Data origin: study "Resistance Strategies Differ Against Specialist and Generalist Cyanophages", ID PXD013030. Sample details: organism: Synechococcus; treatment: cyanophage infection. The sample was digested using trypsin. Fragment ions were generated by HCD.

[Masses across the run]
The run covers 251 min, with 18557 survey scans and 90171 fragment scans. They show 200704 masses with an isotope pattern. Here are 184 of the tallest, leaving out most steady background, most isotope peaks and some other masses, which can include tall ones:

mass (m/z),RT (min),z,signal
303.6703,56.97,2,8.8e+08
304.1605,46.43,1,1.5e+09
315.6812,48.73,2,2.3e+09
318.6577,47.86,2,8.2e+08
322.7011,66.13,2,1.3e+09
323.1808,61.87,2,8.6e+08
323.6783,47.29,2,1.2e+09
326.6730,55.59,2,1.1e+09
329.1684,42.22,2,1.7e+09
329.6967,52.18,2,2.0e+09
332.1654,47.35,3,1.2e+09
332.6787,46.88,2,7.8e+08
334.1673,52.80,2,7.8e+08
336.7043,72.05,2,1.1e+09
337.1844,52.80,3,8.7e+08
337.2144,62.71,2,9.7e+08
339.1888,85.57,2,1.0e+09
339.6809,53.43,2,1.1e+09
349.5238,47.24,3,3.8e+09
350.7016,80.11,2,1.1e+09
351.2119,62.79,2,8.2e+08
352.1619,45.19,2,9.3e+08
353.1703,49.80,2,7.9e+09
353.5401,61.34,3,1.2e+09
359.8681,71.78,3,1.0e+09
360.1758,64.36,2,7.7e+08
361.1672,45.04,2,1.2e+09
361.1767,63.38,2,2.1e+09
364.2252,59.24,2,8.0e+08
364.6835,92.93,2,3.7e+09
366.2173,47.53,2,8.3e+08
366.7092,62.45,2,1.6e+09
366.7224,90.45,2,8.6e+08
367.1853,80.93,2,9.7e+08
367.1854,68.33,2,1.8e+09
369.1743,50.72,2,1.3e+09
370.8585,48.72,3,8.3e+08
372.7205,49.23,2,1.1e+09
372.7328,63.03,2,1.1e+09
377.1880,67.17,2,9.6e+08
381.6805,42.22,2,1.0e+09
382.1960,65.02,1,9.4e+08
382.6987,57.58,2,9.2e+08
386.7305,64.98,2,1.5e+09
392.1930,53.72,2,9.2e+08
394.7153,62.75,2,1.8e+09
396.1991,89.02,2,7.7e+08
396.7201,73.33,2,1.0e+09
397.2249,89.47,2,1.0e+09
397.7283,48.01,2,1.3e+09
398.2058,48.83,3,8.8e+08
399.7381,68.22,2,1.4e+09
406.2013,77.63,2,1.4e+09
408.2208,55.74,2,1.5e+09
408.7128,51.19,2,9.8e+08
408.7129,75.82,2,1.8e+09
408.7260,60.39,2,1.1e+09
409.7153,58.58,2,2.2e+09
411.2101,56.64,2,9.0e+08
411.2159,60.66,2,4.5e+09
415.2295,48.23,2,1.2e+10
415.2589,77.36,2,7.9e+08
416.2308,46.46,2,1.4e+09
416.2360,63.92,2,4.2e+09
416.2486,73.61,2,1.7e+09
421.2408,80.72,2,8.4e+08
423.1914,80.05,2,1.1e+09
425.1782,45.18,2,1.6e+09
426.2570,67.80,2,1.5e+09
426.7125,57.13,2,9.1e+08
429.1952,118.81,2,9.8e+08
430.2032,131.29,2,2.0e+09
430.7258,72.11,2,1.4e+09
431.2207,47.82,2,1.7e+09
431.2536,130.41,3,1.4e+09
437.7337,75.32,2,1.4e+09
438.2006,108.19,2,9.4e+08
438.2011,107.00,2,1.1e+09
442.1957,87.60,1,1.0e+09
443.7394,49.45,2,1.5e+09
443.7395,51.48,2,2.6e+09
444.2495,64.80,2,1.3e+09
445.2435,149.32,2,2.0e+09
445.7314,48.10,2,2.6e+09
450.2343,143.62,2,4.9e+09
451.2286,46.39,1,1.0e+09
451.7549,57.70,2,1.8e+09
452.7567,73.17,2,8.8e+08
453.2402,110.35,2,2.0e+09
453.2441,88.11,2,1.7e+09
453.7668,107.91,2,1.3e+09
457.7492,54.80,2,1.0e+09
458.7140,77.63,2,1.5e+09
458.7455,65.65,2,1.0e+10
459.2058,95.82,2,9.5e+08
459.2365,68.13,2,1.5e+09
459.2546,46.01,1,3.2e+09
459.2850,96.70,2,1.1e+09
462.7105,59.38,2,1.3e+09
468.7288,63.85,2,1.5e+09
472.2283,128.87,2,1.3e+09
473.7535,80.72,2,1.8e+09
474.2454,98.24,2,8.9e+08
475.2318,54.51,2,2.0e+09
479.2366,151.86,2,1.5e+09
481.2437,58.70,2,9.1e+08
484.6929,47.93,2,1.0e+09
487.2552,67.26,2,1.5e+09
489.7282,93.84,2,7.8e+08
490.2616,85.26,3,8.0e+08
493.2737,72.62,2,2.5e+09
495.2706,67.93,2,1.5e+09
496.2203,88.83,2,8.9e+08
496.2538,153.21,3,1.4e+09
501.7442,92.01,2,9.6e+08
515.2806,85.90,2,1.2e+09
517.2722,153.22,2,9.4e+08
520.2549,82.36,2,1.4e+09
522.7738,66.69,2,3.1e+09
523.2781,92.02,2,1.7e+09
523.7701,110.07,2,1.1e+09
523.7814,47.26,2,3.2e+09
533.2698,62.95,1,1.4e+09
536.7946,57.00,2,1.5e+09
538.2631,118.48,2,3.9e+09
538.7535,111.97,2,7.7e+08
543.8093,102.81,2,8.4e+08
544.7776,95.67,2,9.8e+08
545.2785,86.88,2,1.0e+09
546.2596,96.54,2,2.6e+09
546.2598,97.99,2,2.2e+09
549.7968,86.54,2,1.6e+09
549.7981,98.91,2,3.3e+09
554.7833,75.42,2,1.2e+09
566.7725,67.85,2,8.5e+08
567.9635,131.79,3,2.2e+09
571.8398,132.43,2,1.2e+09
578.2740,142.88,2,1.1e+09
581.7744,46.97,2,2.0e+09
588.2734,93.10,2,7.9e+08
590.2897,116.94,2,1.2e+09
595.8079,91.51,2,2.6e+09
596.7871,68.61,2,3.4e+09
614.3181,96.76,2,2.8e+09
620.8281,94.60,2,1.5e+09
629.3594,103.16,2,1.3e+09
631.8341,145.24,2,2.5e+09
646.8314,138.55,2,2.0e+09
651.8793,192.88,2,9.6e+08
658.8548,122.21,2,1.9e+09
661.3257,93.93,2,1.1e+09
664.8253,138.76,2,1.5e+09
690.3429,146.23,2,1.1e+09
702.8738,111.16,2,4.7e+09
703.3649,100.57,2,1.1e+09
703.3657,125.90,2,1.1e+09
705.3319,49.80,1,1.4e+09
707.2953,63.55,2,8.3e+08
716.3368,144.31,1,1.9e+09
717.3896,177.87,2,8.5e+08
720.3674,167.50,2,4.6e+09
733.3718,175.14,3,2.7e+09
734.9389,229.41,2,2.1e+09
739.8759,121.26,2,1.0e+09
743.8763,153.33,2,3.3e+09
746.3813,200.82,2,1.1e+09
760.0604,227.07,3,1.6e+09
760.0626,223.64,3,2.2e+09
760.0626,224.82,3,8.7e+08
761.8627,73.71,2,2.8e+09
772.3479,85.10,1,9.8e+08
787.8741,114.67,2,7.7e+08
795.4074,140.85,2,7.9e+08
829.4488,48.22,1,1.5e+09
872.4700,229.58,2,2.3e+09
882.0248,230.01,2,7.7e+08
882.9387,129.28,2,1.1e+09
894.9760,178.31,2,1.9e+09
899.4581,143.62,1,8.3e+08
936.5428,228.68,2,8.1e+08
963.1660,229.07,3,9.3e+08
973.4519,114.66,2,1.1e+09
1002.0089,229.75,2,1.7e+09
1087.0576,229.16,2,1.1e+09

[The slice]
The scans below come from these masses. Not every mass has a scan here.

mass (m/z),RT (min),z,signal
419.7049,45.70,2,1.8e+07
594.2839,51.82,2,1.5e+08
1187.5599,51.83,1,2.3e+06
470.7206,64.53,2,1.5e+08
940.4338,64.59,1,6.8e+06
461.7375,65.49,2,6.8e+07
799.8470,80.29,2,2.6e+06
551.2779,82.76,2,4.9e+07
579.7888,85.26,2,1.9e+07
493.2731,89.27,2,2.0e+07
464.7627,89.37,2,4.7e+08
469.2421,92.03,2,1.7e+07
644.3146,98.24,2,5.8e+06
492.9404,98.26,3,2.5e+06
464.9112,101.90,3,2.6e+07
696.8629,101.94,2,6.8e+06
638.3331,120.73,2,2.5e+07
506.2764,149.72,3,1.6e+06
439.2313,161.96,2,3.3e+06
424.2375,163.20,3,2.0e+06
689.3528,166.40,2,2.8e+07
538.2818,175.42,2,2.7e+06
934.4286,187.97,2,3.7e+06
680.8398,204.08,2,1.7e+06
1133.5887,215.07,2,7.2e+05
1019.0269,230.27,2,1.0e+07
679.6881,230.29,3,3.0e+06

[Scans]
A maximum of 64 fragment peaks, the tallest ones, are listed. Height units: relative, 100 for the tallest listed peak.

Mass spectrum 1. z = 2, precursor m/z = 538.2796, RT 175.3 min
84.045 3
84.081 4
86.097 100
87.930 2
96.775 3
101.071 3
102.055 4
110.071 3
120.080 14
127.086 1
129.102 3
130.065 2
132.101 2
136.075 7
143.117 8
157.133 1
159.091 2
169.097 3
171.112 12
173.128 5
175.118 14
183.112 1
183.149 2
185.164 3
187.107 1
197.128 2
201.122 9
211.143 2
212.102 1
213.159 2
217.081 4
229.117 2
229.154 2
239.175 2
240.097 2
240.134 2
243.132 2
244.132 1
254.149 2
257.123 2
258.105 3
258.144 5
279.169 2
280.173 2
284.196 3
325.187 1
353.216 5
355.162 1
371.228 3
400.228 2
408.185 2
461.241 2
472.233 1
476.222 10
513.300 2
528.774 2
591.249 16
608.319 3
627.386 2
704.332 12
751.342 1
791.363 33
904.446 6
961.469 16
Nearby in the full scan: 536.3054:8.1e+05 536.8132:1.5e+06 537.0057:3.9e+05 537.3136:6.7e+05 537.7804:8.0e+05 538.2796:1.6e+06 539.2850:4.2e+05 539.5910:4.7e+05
First choice: LGLSIDWDR as its M+1 isotope
Estimated probability: 99%
Peak annotations: 86.10 is imm L/I, 143.12 is a_2, 159.09 is imm W, 171.11 is b_2, 173.13 is internal LS-CO, 175.12 is y_1, 183.11 is internal LS-H2O, 201.12 is internal LS, 229.12 is internal ID, 240.13 is internal GLS-H2O, 258.14 is internal GLS, 284.20 is b_3, 353.22 is b_4-H2O, 371.23 is b_4, 472.23 is y_8-H2O^2+, 476.22 is y_3, 528.77 is prec-H2O^2+, 591.25 is y_4, 704.33 is y_5, 791.36 is y_6, 904.45 is y_7, 961.47 is y_8

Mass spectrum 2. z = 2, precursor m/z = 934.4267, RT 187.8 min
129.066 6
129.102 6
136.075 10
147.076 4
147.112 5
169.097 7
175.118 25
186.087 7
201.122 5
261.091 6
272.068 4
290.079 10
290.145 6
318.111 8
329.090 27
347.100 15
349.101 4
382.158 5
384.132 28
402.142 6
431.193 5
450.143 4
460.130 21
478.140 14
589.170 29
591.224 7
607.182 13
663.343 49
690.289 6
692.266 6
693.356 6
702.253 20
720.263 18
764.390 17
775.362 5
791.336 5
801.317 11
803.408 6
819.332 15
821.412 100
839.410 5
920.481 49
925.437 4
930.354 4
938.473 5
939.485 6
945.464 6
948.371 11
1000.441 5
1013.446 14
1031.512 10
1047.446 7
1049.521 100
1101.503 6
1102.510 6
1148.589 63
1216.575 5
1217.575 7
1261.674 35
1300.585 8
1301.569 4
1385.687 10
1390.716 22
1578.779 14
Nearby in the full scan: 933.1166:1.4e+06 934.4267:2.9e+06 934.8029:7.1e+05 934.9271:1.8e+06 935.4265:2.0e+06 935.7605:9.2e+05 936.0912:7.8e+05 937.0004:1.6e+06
First choice: EC(+57.02)GMELVEVGTPYLDR
Estimated probability: 99%
Peak annotations: 136.08 is imm Y, 175.12 is y_1, 261.09 is internal ME, 272.07 is b_2-H2O, 290.08 is b_2, 290.15 is y_2, 318.11 is internal GME, 329.09 is b_3-H2O, 347.10 is b_3, 349.10 is internal C(+57.02)GM, 431.19 is internal GMEL, 450.14 is a_4, 460.13 is b_4-H2O, 478.14 is b_4, 589.17 is b_5-H2O, 607.18 is b_5, 663.34 is y_5, 702.25 is b_6-H2O, 720.26 is b_6, 764.39 is y_6, 791.34 is a_7, 801.32 is b_7-H2O, 803.41 is y_7-H2O, 819.33 is b_7, 821.41 is y_7, 920.48 is y_8, 948.37 is b_8, 1031.51 is y_9-H2O, 1047.45 is b_9, 1049.52 is y_9, 1148.59 is y_10, 1261.67 is y_11, 1390.72 is y_12, 1578.78 is y_14

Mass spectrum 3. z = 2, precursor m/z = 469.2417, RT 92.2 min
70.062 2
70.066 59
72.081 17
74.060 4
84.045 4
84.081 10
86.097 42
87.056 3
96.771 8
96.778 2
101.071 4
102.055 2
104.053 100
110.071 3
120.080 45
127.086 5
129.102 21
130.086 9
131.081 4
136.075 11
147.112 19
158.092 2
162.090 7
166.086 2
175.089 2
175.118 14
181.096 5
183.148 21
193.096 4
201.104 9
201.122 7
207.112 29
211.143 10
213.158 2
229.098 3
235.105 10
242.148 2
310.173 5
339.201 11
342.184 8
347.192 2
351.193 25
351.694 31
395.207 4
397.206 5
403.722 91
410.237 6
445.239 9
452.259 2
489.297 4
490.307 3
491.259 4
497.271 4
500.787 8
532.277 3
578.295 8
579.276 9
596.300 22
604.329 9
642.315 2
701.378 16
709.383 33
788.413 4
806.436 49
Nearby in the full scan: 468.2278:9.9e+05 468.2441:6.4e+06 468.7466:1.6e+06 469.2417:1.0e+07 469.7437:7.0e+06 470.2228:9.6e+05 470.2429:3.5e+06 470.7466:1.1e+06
First choice: MPLQASYK
Estimated probability: 90%
Peak annotations: 70.07 is imm P, 84.05 is imm Q-NH3, 84.08 is imm K-NH3, 86.10 is imm L/I, 101.07 is imm Q, 104.05 is imm M, 129.10 is y_1-H2O, 130.09 is y_1-NH3, 136.08 is imm Y, 147.11 is y_1, 183.15 is internal PL-CO, 201.10 is a_2, 211.14 is internal PL, 229.10 is b_2, 242.15 is internal LQ, 310.17 is y_2, 339.20 is internal PLQ, 342.18 is b_3, 395.21 is y_7-NH3^2+, 397.21 is y_3, 403.72 is y_7^2+, 410.24 is internal PLQA, 497.27 is internal PLQAS, 578.30 is y_5-H2O, 579.28 is y_5-NH3, 596.30 is y_5, 709.38 is y_6, 806.44 is y_7

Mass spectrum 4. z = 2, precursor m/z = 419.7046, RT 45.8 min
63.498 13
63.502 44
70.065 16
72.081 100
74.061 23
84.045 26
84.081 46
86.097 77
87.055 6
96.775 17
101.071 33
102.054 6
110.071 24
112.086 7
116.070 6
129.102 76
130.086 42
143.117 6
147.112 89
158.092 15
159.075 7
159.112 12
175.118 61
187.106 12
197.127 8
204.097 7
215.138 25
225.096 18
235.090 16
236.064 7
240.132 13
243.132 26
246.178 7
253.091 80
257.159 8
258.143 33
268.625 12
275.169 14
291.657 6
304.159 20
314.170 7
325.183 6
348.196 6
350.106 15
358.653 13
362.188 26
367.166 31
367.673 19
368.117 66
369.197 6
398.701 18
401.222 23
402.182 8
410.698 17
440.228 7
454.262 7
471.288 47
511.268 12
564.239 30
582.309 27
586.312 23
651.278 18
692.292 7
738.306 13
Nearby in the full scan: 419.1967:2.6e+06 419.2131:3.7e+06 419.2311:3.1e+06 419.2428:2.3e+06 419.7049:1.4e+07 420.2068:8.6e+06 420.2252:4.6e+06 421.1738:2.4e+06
First choice: DHDPVQK
Estimated probability: 99%
Peak annotations: 70.07 is imm P, 72.08 is imm V, 84.05 is imm Q-NH3, 84.08 is imm K-NH3, 101.07 is imm Q, 110.07 is imm H, 129.10 is y_1-H2O, 130.09 is y_1-NH3, 147.11 is y_1, 197.13 is internal PV, 225.10 is a_2, 253.09 is b_2, 257.16 is y_2-H2O, 258.14 is y_2-NH3, 275.17 is y_2, 325.18 is internal PVQ, 350.11 is b_3-H2O, 362.19 is y_6^2+, 368.12 is b_3, 410.70 is prec-H2O^2+, 454.26 is y_4-NH3, 471.29 is y_4, 564.24 is b_5, 586.31 is y_5, 692.29 is b_6

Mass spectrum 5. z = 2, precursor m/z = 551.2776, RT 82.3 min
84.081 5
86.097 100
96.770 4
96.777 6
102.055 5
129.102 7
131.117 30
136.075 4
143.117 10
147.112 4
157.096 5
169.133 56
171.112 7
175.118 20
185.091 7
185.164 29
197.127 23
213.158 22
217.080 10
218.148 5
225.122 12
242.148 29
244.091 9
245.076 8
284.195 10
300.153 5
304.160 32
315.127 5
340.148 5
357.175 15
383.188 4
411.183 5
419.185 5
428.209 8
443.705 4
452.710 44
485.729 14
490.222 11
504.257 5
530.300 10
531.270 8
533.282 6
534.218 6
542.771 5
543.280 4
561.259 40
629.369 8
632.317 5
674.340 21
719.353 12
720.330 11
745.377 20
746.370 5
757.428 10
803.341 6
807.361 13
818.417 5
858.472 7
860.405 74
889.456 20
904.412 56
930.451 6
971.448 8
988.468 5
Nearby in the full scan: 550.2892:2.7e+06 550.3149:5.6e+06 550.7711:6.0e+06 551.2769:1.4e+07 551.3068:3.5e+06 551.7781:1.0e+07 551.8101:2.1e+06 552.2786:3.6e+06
First choice: LQDAIAADER
Estimated probability: 99%
Peak annotations: 86.10 is imm L/I, 102.06 is imm E, 175.12 is y_1, 217.08 is internal DE-CO, 225.12 is b_2-NH3, 242.15 is b_2, 244.09 is internal QD, 245.08 is internal DE, 300.15 is internal DAI, 304.16 is y_2, 315.13 is internal QDA, 340.15 is b_3-NH3, 357.18 is b_3, 411.18 is b_4-NH3, 419.19 is y_3, 428.21 is b_4, 485.73 is y_9-H2O^2+, 490.22 is y_4, 561.26 is y_5, 674.34 is y_6, 745.38 is y_7, 860.41 is y_8, 988.47 is y_9

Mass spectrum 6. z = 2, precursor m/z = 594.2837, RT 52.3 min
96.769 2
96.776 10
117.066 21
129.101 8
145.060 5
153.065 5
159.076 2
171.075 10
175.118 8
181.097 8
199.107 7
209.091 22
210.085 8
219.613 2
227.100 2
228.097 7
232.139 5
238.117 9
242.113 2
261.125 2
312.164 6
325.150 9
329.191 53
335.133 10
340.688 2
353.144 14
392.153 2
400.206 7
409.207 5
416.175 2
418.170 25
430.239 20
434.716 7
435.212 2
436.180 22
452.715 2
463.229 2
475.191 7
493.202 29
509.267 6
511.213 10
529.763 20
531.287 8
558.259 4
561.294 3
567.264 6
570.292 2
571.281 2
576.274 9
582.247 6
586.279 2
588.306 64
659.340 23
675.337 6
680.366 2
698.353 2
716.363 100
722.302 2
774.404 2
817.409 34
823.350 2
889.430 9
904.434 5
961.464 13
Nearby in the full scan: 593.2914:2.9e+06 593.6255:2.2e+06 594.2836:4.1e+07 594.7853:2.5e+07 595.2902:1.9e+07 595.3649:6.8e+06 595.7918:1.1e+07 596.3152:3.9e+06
First choice: EPGSTGAGTTPGR
Estimated probability: 99%
Peak annotations: 117.07 is internal GS-CO, 145.06 is internal GS, 159.08 is internal TG, 175.12 is y_1, 199.11 is a_2, 209.09 is b_2-H2O, 227.10 is b_2, 232.14 is y_2, 242.11 is internal PGS, 312.16 is y_3-NH3, 329.19 is y_3, 353.14 is b_4-H2O, 400.21 is y_9-H2O^2+, 409.21 is y_9^2+, 430.24 is y_4, 511.21 is b_6-H2O, 529.76 is y_12^2+, 531.29 is y_5, 570.29 is y_6-H2O, 571.28 is y_6-NH3, 582.25 is b_7-H2O, 588.31 is y_6, 659.34 is y_7, 698.35 is y_8-H2O, 716.36 is y_8, 817.41 is y_9, 904.43 is y_10, 961.46 is y_11

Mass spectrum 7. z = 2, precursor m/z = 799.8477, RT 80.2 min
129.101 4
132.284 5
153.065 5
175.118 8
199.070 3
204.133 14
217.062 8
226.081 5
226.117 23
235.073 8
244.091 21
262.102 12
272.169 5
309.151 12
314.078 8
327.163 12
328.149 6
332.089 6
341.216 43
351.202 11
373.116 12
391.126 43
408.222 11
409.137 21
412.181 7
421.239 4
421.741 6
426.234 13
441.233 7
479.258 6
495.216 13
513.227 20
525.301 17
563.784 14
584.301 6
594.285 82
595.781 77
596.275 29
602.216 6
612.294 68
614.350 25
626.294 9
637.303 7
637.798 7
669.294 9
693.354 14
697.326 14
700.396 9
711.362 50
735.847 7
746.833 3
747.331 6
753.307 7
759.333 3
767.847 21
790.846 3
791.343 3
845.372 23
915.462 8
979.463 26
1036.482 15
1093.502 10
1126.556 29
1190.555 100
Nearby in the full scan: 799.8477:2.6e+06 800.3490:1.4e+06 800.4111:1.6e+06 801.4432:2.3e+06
First choice: SSSM(+15.99)PGGPGQAM(+15.99)QFGK
Estimated probability: 99%
Peak annotations: 129.10 is y_1-H2O, 204.13 is y_2, 244.09 is b_3-H2O, 262.10 is b_3, 309.15 is internal PGGP, 351.20 is y_3, 391.13 is b_4-H2O, 409.14 is b_4, 479.26 is y_4, 563.78 is y_12-CH4SO^2+, 595.78 is y_12^2+, 602.22 is b_7-H2O, 626.29 is y_5, 637.30 is y_13-CH4SO^2+, 669.29 is y_13^2+, 697.33 is y_6, 747.33 is y_15-H2O^2+, 767.85 is prec-CH4SO^2+, 790.85 is prec-H2O^2+, 791.34 is prec-H2O^2+ isotope, 915.46 is y_9-CH4SO, 979.46 is y_9, 1036.48 is y_10, 1093.50 is y_11, 1126.56 is y_12-CH4SO, 1190.56 is y_12

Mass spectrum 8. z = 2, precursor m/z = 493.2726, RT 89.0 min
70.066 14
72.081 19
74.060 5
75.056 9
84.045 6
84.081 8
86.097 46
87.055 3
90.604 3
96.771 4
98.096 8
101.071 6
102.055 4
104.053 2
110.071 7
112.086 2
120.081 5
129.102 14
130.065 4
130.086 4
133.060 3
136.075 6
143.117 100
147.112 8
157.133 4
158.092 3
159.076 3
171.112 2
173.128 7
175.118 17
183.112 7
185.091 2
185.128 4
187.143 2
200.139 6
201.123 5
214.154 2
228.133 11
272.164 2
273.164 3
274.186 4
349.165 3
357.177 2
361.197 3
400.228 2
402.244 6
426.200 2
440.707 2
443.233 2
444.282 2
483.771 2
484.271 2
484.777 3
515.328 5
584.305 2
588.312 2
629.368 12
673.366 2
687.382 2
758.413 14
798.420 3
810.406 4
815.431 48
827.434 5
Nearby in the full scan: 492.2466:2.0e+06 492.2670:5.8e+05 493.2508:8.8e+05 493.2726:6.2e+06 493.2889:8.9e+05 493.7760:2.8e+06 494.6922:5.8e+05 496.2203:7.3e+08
First choice: (+57.02)-IGENIQVR
Estimated probability: 55%
Not ruled out: (+57.02)-LGENIQVR (30%)
The I/L forms fit the peaks equally well.
Peak annotations for the leading candidate: 72.08 is imm V, 84.05 is imm E-H2O, 86.10 is imm L/I, 87.06 is imm N, 101.07 is imm Q, 102.06 is imm E, 112.09 is imm R-NH3, 143.12 is a_1, 158.09 is y_1-NH3, 171.11 is b_1, 175.12 is y_1, 200.14 is a_2, 228.13 is b_2, 274.19 is y_2, 357.18 is b_3, 402.24 is y_3, 484.27 is prec-H2O^2+, 515.33 is y_4, 584.31 is b_5, 629.37 is y_5, 758.41 is y_6, 815.43 is y_7

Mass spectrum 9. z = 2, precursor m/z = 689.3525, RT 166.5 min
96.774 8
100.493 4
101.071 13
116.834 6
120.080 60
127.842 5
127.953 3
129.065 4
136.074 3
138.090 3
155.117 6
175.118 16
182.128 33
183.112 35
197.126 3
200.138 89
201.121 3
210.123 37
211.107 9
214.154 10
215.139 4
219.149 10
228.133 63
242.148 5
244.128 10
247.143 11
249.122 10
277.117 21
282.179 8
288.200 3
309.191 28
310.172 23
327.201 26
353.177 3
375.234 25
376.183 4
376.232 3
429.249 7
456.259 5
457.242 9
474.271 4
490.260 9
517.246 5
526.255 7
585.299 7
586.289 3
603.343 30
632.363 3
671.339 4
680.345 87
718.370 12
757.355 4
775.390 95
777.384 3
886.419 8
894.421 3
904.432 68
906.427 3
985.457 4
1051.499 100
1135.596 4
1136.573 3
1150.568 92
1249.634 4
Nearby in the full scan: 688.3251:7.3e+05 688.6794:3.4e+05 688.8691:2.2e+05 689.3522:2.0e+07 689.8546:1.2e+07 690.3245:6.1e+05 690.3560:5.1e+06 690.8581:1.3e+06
First choice: QVVFEGDLDSLR
Estimated probability: 99%
Peak annotations: 101.07 is a_1, 120.08 is imm F, 175.12 is y_1, 183.11 is internal SL-H2O, 200.14 is a_2, 201.12 is internal SL, 210.12 is b_2-H2O, 211.11 is b_2-NH3, 219.15 is internal VF-CO, 228.13 is b_2, 247.14 is internal VF, 249.12 is internal FE-CO, 277.12 is internal FE, 288.20 is y_2, 309.19 is b_3-H2O, 310.17 is b_3-NH3, 327.20 is b_3, 375.23 is y_3, 376.18 is internal VFE, 456.26 is b_4-H2O, 457.24 is b_4-NH3, 474.27 is b_4, 490.26 is y_4, 517.25 is y_9-H2O^2+, 526.26 is y_9^2+, 585.30 is b_5-H2O, 586.29 is b_5-NH3, 603.34 is y_5, 680.35 is prec-H2O^2+, 718.37 is y_6, 775.39 is y_7, 886.42 is y_8-H2O, 904.43 is y_8, 985.46 is b_9-H2O, 1051.50 is y_9, 1150.57 is y_10, 1249.63 is y_11

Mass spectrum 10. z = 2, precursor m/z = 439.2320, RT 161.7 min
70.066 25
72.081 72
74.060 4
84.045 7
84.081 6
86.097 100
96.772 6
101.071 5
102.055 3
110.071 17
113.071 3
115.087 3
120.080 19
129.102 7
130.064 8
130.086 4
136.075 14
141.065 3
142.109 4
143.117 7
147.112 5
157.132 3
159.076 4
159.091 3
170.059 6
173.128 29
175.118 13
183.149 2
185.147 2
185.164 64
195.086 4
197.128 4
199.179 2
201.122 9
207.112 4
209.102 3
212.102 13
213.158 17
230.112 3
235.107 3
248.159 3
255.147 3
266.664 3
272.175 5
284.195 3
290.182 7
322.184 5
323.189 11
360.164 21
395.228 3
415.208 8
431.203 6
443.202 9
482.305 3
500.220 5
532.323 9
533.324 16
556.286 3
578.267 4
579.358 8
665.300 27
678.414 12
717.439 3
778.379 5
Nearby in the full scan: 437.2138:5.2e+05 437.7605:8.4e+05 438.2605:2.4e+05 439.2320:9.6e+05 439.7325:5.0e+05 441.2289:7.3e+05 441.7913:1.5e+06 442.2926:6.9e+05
First choice: VLSFAHGF
Estimated probability: 75%
Peak annotations: 72.08 is imm V, 86.10 is imm L/I, 110.07 is imm H, 120.08 is imm F, 173.13 is internal LS-CO, 185.16 is a_2, 195.09 is internal HG, 201.12 is internal LS, 207.11 is internal SF-CO, 209.10 is internal AH, 213.16 is b_2, 235.11 is internal SF, 360.16 is y_3, 431.20 is y_4, 443.20 is internal SFAH, 578.27 is y_5, 665.30 is y_6, 778.38 is y_7

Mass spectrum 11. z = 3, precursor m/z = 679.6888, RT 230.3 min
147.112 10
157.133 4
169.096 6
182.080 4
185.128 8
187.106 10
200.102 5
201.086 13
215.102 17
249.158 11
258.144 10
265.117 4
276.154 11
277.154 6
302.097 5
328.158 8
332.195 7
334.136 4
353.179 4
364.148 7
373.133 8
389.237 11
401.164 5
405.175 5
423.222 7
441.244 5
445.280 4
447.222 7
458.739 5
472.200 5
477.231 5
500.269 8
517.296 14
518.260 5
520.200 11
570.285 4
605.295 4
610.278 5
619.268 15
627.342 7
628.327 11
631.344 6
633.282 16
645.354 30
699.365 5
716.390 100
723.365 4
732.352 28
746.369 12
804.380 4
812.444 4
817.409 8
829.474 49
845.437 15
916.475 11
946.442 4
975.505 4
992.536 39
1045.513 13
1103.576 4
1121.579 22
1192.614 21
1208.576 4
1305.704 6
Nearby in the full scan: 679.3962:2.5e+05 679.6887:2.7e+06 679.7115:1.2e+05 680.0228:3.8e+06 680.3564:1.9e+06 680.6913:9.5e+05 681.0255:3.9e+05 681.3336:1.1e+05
First choice: VDADAFLLAEYIAQQLEK
Estimated probability: 99%
Peak annotations: 147.11 is y_1, 157.13 is internal LA-CO, 185.13 is internal LA, 187.11 is a_2, 200.10 is internal AQ, 201.09 is internal AE, 215.10 is b_2, 249.16 is internal YI-CO, 258.14 is a_3, 276.15 is y_2, 277.15 is internal YI, 302.10 is internal DAD, 328.16 is internal AQQ, 332.20 is internal AFL, 334.14 is internal DAF, 364.15 is internal AEY, 373.13 is internal DADA, 389.24 is y_3, 401.16 is b_4, 405.18 is internal ADAF, 441.24 is internal IAQQ, 445.28 is internal AFLL, 447.22 is internal DAFL, 472.20 is b_5, 477.23 is internal LAEY, 500.27 is y_4-NH3, 517.30 is y_4, 619.27 is b_6, 627.34 is y_5-H2O, 628.33 is y_5-NH3, 645.35 is y_5, 699.37 is y_6-NH3, 716.39 is y_6, 732.35 is b_7, 812.44 is y_7-NH3, 829.47 is y_7, 845.44 is b_8, 916.48 is b_9, 975.51 is y_8-NH3, 992.54 is y_8, 1045.51 is b_10, 1103.58 is y_9-H2O, 1121.58 is y_9, 1192.61 is y_10, 1208.58 is b_11, 1305.70 is y_11

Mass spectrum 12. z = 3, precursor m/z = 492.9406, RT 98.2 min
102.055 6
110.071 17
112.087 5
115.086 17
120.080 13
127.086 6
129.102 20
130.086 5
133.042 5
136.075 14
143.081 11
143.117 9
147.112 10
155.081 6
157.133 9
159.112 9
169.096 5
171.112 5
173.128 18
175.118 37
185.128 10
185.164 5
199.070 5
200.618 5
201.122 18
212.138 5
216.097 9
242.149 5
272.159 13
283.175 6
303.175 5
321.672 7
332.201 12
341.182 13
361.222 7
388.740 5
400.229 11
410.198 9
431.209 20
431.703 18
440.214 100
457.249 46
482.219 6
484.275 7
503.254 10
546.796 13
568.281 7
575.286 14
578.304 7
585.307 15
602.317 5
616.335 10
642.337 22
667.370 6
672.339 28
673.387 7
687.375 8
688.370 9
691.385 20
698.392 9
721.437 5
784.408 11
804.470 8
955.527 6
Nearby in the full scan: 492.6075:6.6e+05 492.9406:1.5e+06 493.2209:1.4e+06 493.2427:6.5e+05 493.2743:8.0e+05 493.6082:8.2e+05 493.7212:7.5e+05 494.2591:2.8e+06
First choice: AALQHGLLSQGPQR as its M+1 isotope
Estimated probability: 99%
Peak annotations: 110.07 is imm H, 112.09 is imm R-NH3, 115.09 is a_2, 143.08 is b_2, 175.12 is y_1, 200.62 is y_3^2+, 303.18 is y_2, 400.23 is y_3, 457.25 is y_4, 546.80 is y_10^2+, 568.28 is y_5-NH3, 578.30 is b_6, 585.31 is y_5, 602.32 is y_11-NH3^2+, 642.34 is b_13-H2O^2+, 667.37 is y_12^2+, 672.34 is y_6, 691.39 is b_7, 804.47 is b_8, 955.53 is y_9

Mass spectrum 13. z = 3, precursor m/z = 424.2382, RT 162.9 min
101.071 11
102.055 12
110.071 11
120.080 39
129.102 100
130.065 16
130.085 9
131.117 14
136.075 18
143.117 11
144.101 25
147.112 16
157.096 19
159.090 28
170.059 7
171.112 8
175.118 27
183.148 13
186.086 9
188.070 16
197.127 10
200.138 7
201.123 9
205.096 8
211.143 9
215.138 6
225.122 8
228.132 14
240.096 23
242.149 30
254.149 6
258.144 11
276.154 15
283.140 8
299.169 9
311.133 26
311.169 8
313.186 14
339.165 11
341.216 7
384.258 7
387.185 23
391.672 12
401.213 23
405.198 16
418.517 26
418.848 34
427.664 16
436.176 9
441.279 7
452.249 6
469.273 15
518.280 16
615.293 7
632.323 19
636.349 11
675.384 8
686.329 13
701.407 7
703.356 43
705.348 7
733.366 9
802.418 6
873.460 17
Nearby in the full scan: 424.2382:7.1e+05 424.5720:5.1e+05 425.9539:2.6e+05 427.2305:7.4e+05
First choice: QIGVAVIWNDR
Estimated probability: 60%
Peak annotations: 101.07 is a_1, 159.09 is imm W, 175.12 is y_1, 225.12 is b_2-NH3, 228.13 is internal GVA, 242.15 is b_2, 299.17 is b_3, 341.22 is internal IGVA, 441.28 is a_5, 452.25 is b_5-NH3, 469.27 is b_5, 686.33 is y_5-NH3, 703.36 is y_5, 802.42 is y_6, 873.46 is y_7

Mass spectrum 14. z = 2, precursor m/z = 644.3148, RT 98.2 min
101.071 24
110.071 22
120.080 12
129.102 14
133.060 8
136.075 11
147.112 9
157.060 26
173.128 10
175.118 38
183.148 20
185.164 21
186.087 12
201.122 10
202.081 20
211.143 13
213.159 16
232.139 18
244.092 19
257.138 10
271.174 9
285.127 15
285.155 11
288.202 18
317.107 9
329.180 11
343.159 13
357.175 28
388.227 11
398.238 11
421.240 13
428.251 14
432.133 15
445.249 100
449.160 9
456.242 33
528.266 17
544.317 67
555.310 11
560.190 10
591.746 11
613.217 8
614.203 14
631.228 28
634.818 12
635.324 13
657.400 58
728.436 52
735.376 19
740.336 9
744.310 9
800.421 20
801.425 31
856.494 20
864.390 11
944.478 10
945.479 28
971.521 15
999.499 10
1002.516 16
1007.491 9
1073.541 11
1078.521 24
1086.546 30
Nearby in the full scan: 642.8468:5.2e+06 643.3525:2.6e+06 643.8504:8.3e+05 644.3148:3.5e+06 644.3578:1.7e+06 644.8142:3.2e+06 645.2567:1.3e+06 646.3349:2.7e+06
First choice: (+57.02)-GSDDQALVGGVGR
Estimated probability: 70%
Peak annotations: 101.07 is imm Q, 175.12 is y_1, 185.16 is internal LV-CO, 202.08 is b_2, 213.16 is internal LV, 232.14 is y_2, 244.09 is internal DQ, 317.11 is b_3, 388.23 is y_4, 432.13 is b_4, 445.25 is y_5, 544.32 is y_6, 560.19 is b_5, 613.22 is b_6-H2O, 614.20 is b_6-NH3, 631.23 is b_6, 657.40 is y_7, 728.44 is y_8, 744.31 is b_7, 856.49 is y_9, 971.52 is y_10, 1086.55 is y_11

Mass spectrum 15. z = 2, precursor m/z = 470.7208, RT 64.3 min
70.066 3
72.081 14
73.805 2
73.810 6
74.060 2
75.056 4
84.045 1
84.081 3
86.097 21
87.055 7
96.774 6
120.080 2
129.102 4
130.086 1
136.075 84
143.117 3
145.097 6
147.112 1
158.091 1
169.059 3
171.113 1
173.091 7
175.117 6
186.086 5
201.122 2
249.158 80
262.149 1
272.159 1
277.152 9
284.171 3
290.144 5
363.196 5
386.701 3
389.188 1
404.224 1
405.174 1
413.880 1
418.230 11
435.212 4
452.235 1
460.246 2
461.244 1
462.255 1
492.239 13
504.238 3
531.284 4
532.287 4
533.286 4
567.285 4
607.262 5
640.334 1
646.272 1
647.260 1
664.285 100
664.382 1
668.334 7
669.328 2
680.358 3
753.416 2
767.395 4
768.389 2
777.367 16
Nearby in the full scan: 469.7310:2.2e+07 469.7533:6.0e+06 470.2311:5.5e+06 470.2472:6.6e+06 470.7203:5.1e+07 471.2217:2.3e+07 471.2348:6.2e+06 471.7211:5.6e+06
First choice: YLGDETSR
Estimated probability: 99%
Peak annotations: 74.06 is imm T, 84.05 is imm E-H2O, 86.10 is imm L/I, 136.08 is imm Y, 143.12 is internal LG-CO, 158.09 is y_1-NH3, 171.11 is internal LG, 175.12 is y_1, 249.16 is a_2, 262.15 is y_2, 277.15 is b_2, 363.20 is y_3, 389.19 is y_7^2+, 492.24 is y_4, 607.26 is y_5, 646.27 is y_6-H2O, 647.26 is y_6-NH3, 664.29 is y_6, 777.37 is y_7

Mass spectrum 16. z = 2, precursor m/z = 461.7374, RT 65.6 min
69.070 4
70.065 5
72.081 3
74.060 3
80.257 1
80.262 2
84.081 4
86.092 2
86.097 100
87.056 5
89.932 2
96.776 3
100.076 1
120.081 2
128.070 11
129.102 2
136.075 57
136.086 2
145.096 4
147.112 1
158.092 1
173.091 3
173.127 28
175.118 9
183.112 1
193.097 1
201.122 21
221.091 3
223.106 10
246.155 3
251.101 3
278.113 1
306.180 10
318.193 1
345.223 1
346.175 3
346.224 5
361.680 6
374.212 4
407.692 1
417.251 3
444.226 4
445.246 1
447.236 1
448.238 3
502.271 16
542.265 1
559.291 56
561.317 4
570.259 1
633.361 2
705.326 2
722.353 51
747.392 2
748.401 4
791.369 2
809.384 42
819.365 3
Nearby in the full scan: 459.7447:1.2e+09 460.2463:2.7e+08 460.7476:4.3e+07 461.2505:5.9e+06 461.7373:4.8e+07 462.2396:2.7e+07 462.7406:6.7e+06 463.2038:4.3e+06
First choice: ISYGGAQAR
Estimated probability: 99%
Peak annotations: 86.10 is imm L/I, 136.08 is imm Y, 158.09 is y_1-NH3, 173.13 is a_2, 175.12 is y_1, 183.11 is b_2-H2O, 193.10 is internal YG-CO, 201.12 is b_2, 221.09 is internal YG, 223.11 is internal SY-CO, 246.16 is y_2, 251.10 is internal SY, 278.11 is internal YGG, 346.18 is b_3-H2O, 361.68 is y_7^2+, 374.21 is y_3, 445.25 is y_4, 502.27 is y_5, 542.27 is y_6-NH3, 559.29 is y_6, 705.33 is y_7-NH3, 722.35 is y_7, 791.37 is y_8-H2O, 809.38 is y_8

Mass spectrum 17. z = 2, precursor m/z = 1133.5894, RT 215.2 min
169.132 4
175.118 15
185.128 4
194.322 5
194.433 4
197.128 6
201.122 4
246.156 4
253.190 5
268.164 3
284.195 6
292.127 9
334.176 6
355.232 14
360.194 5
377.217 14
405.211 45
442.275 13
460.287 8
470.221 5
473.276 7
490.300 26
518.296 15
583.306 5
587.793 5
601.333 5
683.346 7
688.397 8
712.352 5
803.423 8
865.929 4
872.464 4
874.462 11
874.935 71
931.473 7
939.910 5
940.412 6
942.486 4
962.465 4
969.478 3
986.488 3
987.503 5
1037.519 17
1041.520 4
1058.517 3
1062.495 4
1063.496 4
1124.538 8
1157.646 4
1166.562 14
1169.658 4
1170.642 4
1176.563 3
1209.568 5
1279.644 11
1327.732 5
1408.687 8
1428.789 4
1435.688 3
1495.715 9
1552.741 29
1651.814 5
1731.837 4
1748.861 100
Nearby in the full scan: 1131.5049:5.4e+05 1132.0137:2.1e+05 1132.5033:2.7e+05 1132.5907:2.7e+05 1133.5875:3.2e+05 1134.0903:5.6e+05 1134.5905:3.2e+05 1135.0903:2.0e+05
First choice: no confident match

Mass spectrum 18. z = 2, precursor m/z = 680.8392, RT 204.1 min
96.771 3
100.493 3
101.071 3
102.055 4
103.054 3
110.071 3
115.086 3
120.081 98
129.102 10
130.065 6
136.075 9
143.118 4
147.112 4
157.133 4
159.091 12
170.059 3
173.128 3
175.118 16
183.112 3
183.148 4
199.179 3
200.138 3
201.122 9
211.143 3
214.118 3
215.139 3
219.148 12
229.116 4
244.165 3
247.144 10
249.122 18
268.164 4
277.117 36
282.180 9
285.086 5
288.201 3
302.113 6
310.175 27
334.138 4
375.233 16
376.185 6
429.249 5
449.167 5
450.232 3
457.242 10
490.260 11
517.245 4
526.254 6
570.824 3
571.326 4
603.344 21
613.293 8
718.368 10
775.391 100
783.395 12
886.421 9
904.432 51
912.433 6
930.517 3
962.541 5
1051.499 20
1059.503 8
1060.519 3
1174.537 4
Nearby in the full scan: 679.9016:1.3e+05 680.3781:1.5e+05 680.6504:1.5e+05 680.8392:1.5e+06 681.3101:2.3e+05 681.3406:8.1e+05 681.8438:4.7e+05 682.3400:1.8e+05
Against scan 9, this peptide measures about 17.03 Da lighter. Shared peaks include that scan's y_3, y_4, y_5, y_6, y_7, y_8, y_9 and y_9^2+. Moved by the same mass: scan 9's b_3 to 310.18, b_4 to 457.24.
First choice: (-17.03)-QVVFEGDLDSLR
Estimated probability: 99%
Peak annotations: 101.07 is imm Q, 102.06 is imm E, 120.08 is imm F, 173.13 is internal SL-CO, 175.12 is y_1, 183.11 is a_2, 201.12 is internal SL, 219.15 is internal VF-CO, 229.12 is internal DL, 247.14 is internal VF, 249.12 is internal FE-CO, 277.12 is internal FE, 282.18 is a_3, 288.20 is y_2, 310.18 is b_3, 334.14 is internal FEG, 375.23 is y_3, 376.19 is internal VFE, 429.25 is a_4, 449.17 is internal FEGD, 457.24 is b_4, 490.26 is y_4, 517.25 is y_9-H2O^2+, 526.25 is y_9^2+, 603.34 is y_5, 718.37 is y_6, 775.39 is y_7, 886.42 is y_8-H2O, 904.43 is y_8, 1051.50 is y_9

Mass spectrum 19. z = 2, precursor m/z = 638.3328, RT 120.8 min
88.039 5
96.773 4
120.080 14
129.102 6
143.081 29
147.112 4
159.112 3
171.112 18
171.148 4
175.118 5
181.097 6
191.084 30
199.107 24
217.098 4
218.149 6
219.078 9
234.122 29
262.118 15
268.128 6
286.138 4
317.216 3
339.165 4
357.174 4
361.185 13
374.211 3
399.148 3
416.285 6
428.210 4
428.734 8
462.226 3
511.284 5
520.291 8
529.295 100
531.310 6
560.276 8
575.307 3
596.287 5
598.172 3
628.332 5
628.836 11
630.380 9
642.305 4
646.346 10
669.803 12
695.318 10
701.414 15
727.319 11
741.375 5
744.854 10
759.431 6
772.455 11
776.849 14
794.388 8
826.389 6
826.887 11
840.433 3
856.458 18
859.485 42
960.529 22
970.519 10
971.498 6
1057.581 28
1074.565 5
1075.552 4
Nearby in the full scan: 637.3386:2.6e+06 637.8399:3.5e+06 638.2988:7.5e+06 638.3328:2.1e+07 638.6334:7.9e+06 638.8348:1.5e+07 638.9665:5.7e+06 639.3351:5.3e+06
First choice: SMPTSAAVDVVAK
Estimated probability: 99%
Peak annotations: 88.04 is imm D, 129.10 is y_1-H2O, 143.08 is internal AA, 147.11 is y_1, 171.11 is internal AV, 181.10 is internal PT-H2O, 191.08 is a_2, 199.11 is internal PT, 218.15 is y_2, 219.08 is b_2, 268.13 is internal PTS-H2O, 286.14 is internal PTS, 317.22 is y_3, 357.17 is internal PTSA, 416.29 is y_4, 428.21 is internal PTSAA, 520.29 is y_11-H2O^2+, 529.30 is y_11^2+, 531.31 is y_5, 630.38 is y_6, 701.41 is y_7, 772.46 is y_8, 859.49 is y_9, 960.53 is y_10, 1057.58 is y_11

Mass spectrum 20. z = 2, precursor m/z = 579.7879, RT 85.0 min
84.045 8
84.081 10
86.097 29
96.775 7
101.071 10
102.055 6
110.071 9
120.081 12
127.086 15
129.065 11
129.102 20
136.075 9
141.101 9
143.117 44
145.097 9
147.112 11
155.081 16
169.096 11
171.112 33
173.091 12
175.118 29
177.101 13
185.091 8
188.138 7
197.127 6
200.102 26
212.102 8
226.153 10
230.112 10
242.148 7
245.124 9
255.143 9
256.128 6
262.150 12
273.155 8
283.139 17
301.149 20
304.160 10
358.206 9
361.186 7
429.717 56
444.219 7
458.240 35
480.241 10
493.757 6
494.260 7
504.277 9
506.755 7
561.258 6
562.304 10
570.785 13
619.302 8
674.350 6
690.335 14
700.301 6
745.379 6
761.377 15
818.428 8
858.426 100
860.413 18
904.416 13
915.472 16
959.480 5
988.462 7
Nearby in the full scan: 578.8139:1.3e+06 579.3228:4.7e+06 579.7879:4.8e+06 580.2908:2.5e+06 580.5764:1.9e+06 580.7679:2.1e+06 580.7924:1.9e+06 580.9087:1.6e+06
Compared with scan 5, the neutral mass is about 57.02 Da heavier. Shared peaks include scan 5's y_1, y_2, y_5, y_6, y_7, y_8 and y_9.
First choice: (+57.02)-LQDAIAADER
Estimated probability: 90%
Peak annotations: 84.05 is imm E-H2O, 86.10 is imm L/I, 101.07 is imm Q, 102.06 is imm E, 143.12 is a_1, 171.11 is b_1, 175.12 is y_1, 304.16 is y_2, 561.26 is y_5, 570.79 is prec-H2O^2+, 674.35 is y_6, 745.38 is y_7, 860.41 is y_8, 988.46 is y_9

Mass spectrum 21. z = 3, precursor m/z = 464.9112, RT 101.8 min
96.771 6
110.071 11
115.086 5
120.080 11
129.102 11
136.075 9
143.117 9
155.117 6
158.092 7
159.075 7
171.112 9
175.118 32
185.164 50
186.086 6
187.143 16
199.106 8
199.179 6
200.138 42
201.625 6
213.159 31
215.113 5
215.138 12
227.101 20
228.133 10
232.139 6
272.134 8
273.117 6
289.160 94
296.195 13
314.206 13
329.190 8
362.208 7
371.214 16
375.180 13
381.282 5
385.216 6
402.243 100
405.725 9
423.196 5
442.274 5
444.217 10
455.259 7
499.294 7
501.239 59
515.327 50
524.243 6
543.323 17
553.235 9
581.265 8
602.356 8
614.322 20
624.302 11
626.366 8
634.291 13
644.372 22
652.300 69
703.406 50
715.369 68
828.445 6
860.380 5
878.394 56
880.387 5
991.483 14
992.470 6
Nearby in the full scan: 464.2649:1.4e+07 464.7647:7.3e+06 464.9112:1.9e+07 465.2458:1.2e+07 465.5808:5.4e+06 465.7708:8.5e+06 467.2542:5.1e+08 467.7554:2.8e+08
First choice: VADHTGAPEILGGR
Estimated probability: 99%
Peak annotations: 110.07 is imm H, 143.12 is a_2, 158.09 is y_1-NH3, 159.08 is internal TG, 171.11 is b_2, 175.12 is y_1, 199.11 is internal PE-CO, 201.63 is y_4^2+, 215.11 is y_2-NH3, 227.10 is internal PE, 228.13 is internal LGG, 232.14 is y_2, 272.13 is y_3-NH3, 289.16 is y_3, 362.21 is y_7-H2O^2+, 371.21 is y_7^2+, 375.18 is b_8^2+, 385.22 is y_4-NH3, 402.24 is y_4, 423.20 is b_4, 515.33 is y_5, 524.24 is b_5, 581.27 is b_6, 624.30 is a_7, 634.29 is b_7-H2O, 644.37 is y_6, 652.30 is b_7, 860.38 is b_9-H2O, 878.39 is b_9, 991.48 is b_10

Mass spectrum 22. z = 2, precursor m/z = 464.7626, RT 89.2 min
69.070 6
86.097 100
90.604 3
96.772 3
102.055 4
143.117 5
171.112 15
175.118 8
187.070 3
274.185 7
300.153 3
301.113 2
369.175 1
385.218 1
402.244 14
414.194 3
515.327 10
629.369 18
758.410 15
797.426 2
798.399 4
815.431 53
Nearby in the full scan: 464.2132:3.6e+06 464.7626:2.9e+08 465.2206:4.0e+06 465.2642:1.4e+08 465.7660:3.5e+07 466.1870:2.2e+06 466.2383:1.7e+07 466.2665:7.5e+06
First choice: IGENIQVR
Estimated probability: 65%
Not ruled out: LGENIQVR (35%)
The I/L forms fit the peaks equally well.
Peak annotations for the leading candidate: 86.10 is imm L/I, 102.06 is imm E, 143.12 is a_2, 171.11 is b_2, 175.12 is y_1, 187.07 is internal GE, 274.19 is y_2, 300.15 is b_3, 301.11 is internal GEN, 385.22 is y_3-NH3, 402.24 is y_3, 414.19 is b_4, 515.33 is y_4, 629.37 is y_5, 758.41 is y_6, 797.43 is y_7-H2O, 798.40 is y_7-NH3, 815.43 is y_7

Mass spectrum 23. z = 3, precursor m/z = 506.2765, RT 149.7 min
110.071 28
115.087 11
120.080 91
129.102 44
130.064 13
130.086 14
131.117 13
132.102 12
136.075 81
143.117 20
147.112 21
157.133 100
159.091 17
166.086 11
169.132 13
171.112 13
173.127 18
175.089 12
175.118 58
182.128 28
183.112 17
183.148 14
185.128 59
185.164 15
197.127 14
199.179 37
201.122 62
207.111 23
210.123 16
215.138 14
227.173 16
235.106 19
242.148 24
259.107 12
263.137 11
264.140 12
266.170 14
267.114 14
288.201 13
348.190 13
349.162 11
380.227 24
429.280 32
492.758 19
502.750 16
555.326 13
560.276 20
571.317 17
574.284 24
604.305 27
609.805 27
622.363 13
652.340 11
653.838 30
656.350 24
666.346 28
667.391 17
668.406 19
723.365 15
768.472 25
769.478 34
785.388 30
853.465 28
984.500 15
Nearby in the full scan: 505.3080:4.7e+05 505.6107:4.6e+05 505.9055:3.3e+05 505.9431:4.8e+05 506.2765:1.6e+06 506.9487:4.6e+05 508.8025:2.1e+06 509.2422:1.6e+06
First choice: ALLAYMWTHPGKK as its M+1 isotope
Estimated probability: 99%
Peak annotations: 110.07 is imm H, 129.10 is y_1-H2O, 130.09 is y_1-NH3, 136.08 is imm Y, 147.11 is y_1, 157.13 is a_2, 159.09 is imm W, 185.13 is b_2, 348.19 is internal LAY, 429.28 is y_4, 492.76 is y_8^2+, 574.28 is y_9^2+, 609.81 is y_10^2+, 666.35 is y_11^2+, 667.39 is y_6, 853.47 is y_7, 984.50 is y_8

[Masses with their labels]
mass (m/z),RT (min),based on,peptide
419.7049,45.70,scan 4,DHDPVQK
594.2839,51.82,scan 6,EPGSTGAGTTPGR
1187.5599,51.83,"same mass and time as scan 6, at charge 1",EPGSTGAGTTPGR
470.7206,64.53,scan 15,YLGDETSR
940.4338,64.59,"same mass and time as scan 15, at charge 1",YLGDETSR
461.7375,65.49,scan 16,ISYGGAQAR
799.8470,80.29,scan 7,SSSM(+15.99)PGGPGQAM(+15.99)QFGK
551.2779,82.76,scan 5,LQDAIAADER
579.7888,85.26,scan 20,(+57.02)-LQDAIAADER
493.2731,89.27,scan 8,(+57.02)-IGENIQVR (I or L uncertain)
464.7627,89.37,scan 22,IGENIQVR (I or L uncertain)
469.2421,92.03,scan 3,MPLQASYK
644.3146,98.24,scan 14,(+57.02)-GSDDQALVGGVGR (uncertain)
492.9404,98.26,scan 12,AALQHGLLSQGPQR as its M+1 isotope
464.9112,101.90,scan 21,VADHTGAPEILGGR
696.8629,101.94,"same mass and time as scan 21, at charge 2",VADHTGAPEILGGR
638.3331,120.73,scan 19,SMPTSAAVDVVAK
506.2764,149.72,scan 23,ALLAYMWTHPGKK as its M+1 isotope
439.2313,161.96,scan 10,VLSFAHGF (uncertain)
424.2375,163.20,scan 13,QIGVAVIWNDR (uncertain)
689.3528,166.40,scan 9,QVVFEGDLDSLR
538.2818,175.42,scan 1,LGLSIDWDR as its M+1 isotope
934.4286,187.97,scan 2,EC(+57.02)GMELVEVGTPYLDR
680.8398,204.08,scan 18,(-17.03)-QVVFEGDLDSLR
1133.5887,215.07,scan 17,unknown
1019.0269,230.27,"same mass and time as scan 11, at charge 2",VDADAFLLAEYIAQQLEK
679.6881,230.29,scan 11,VDADAFLLAEYIAQQLEK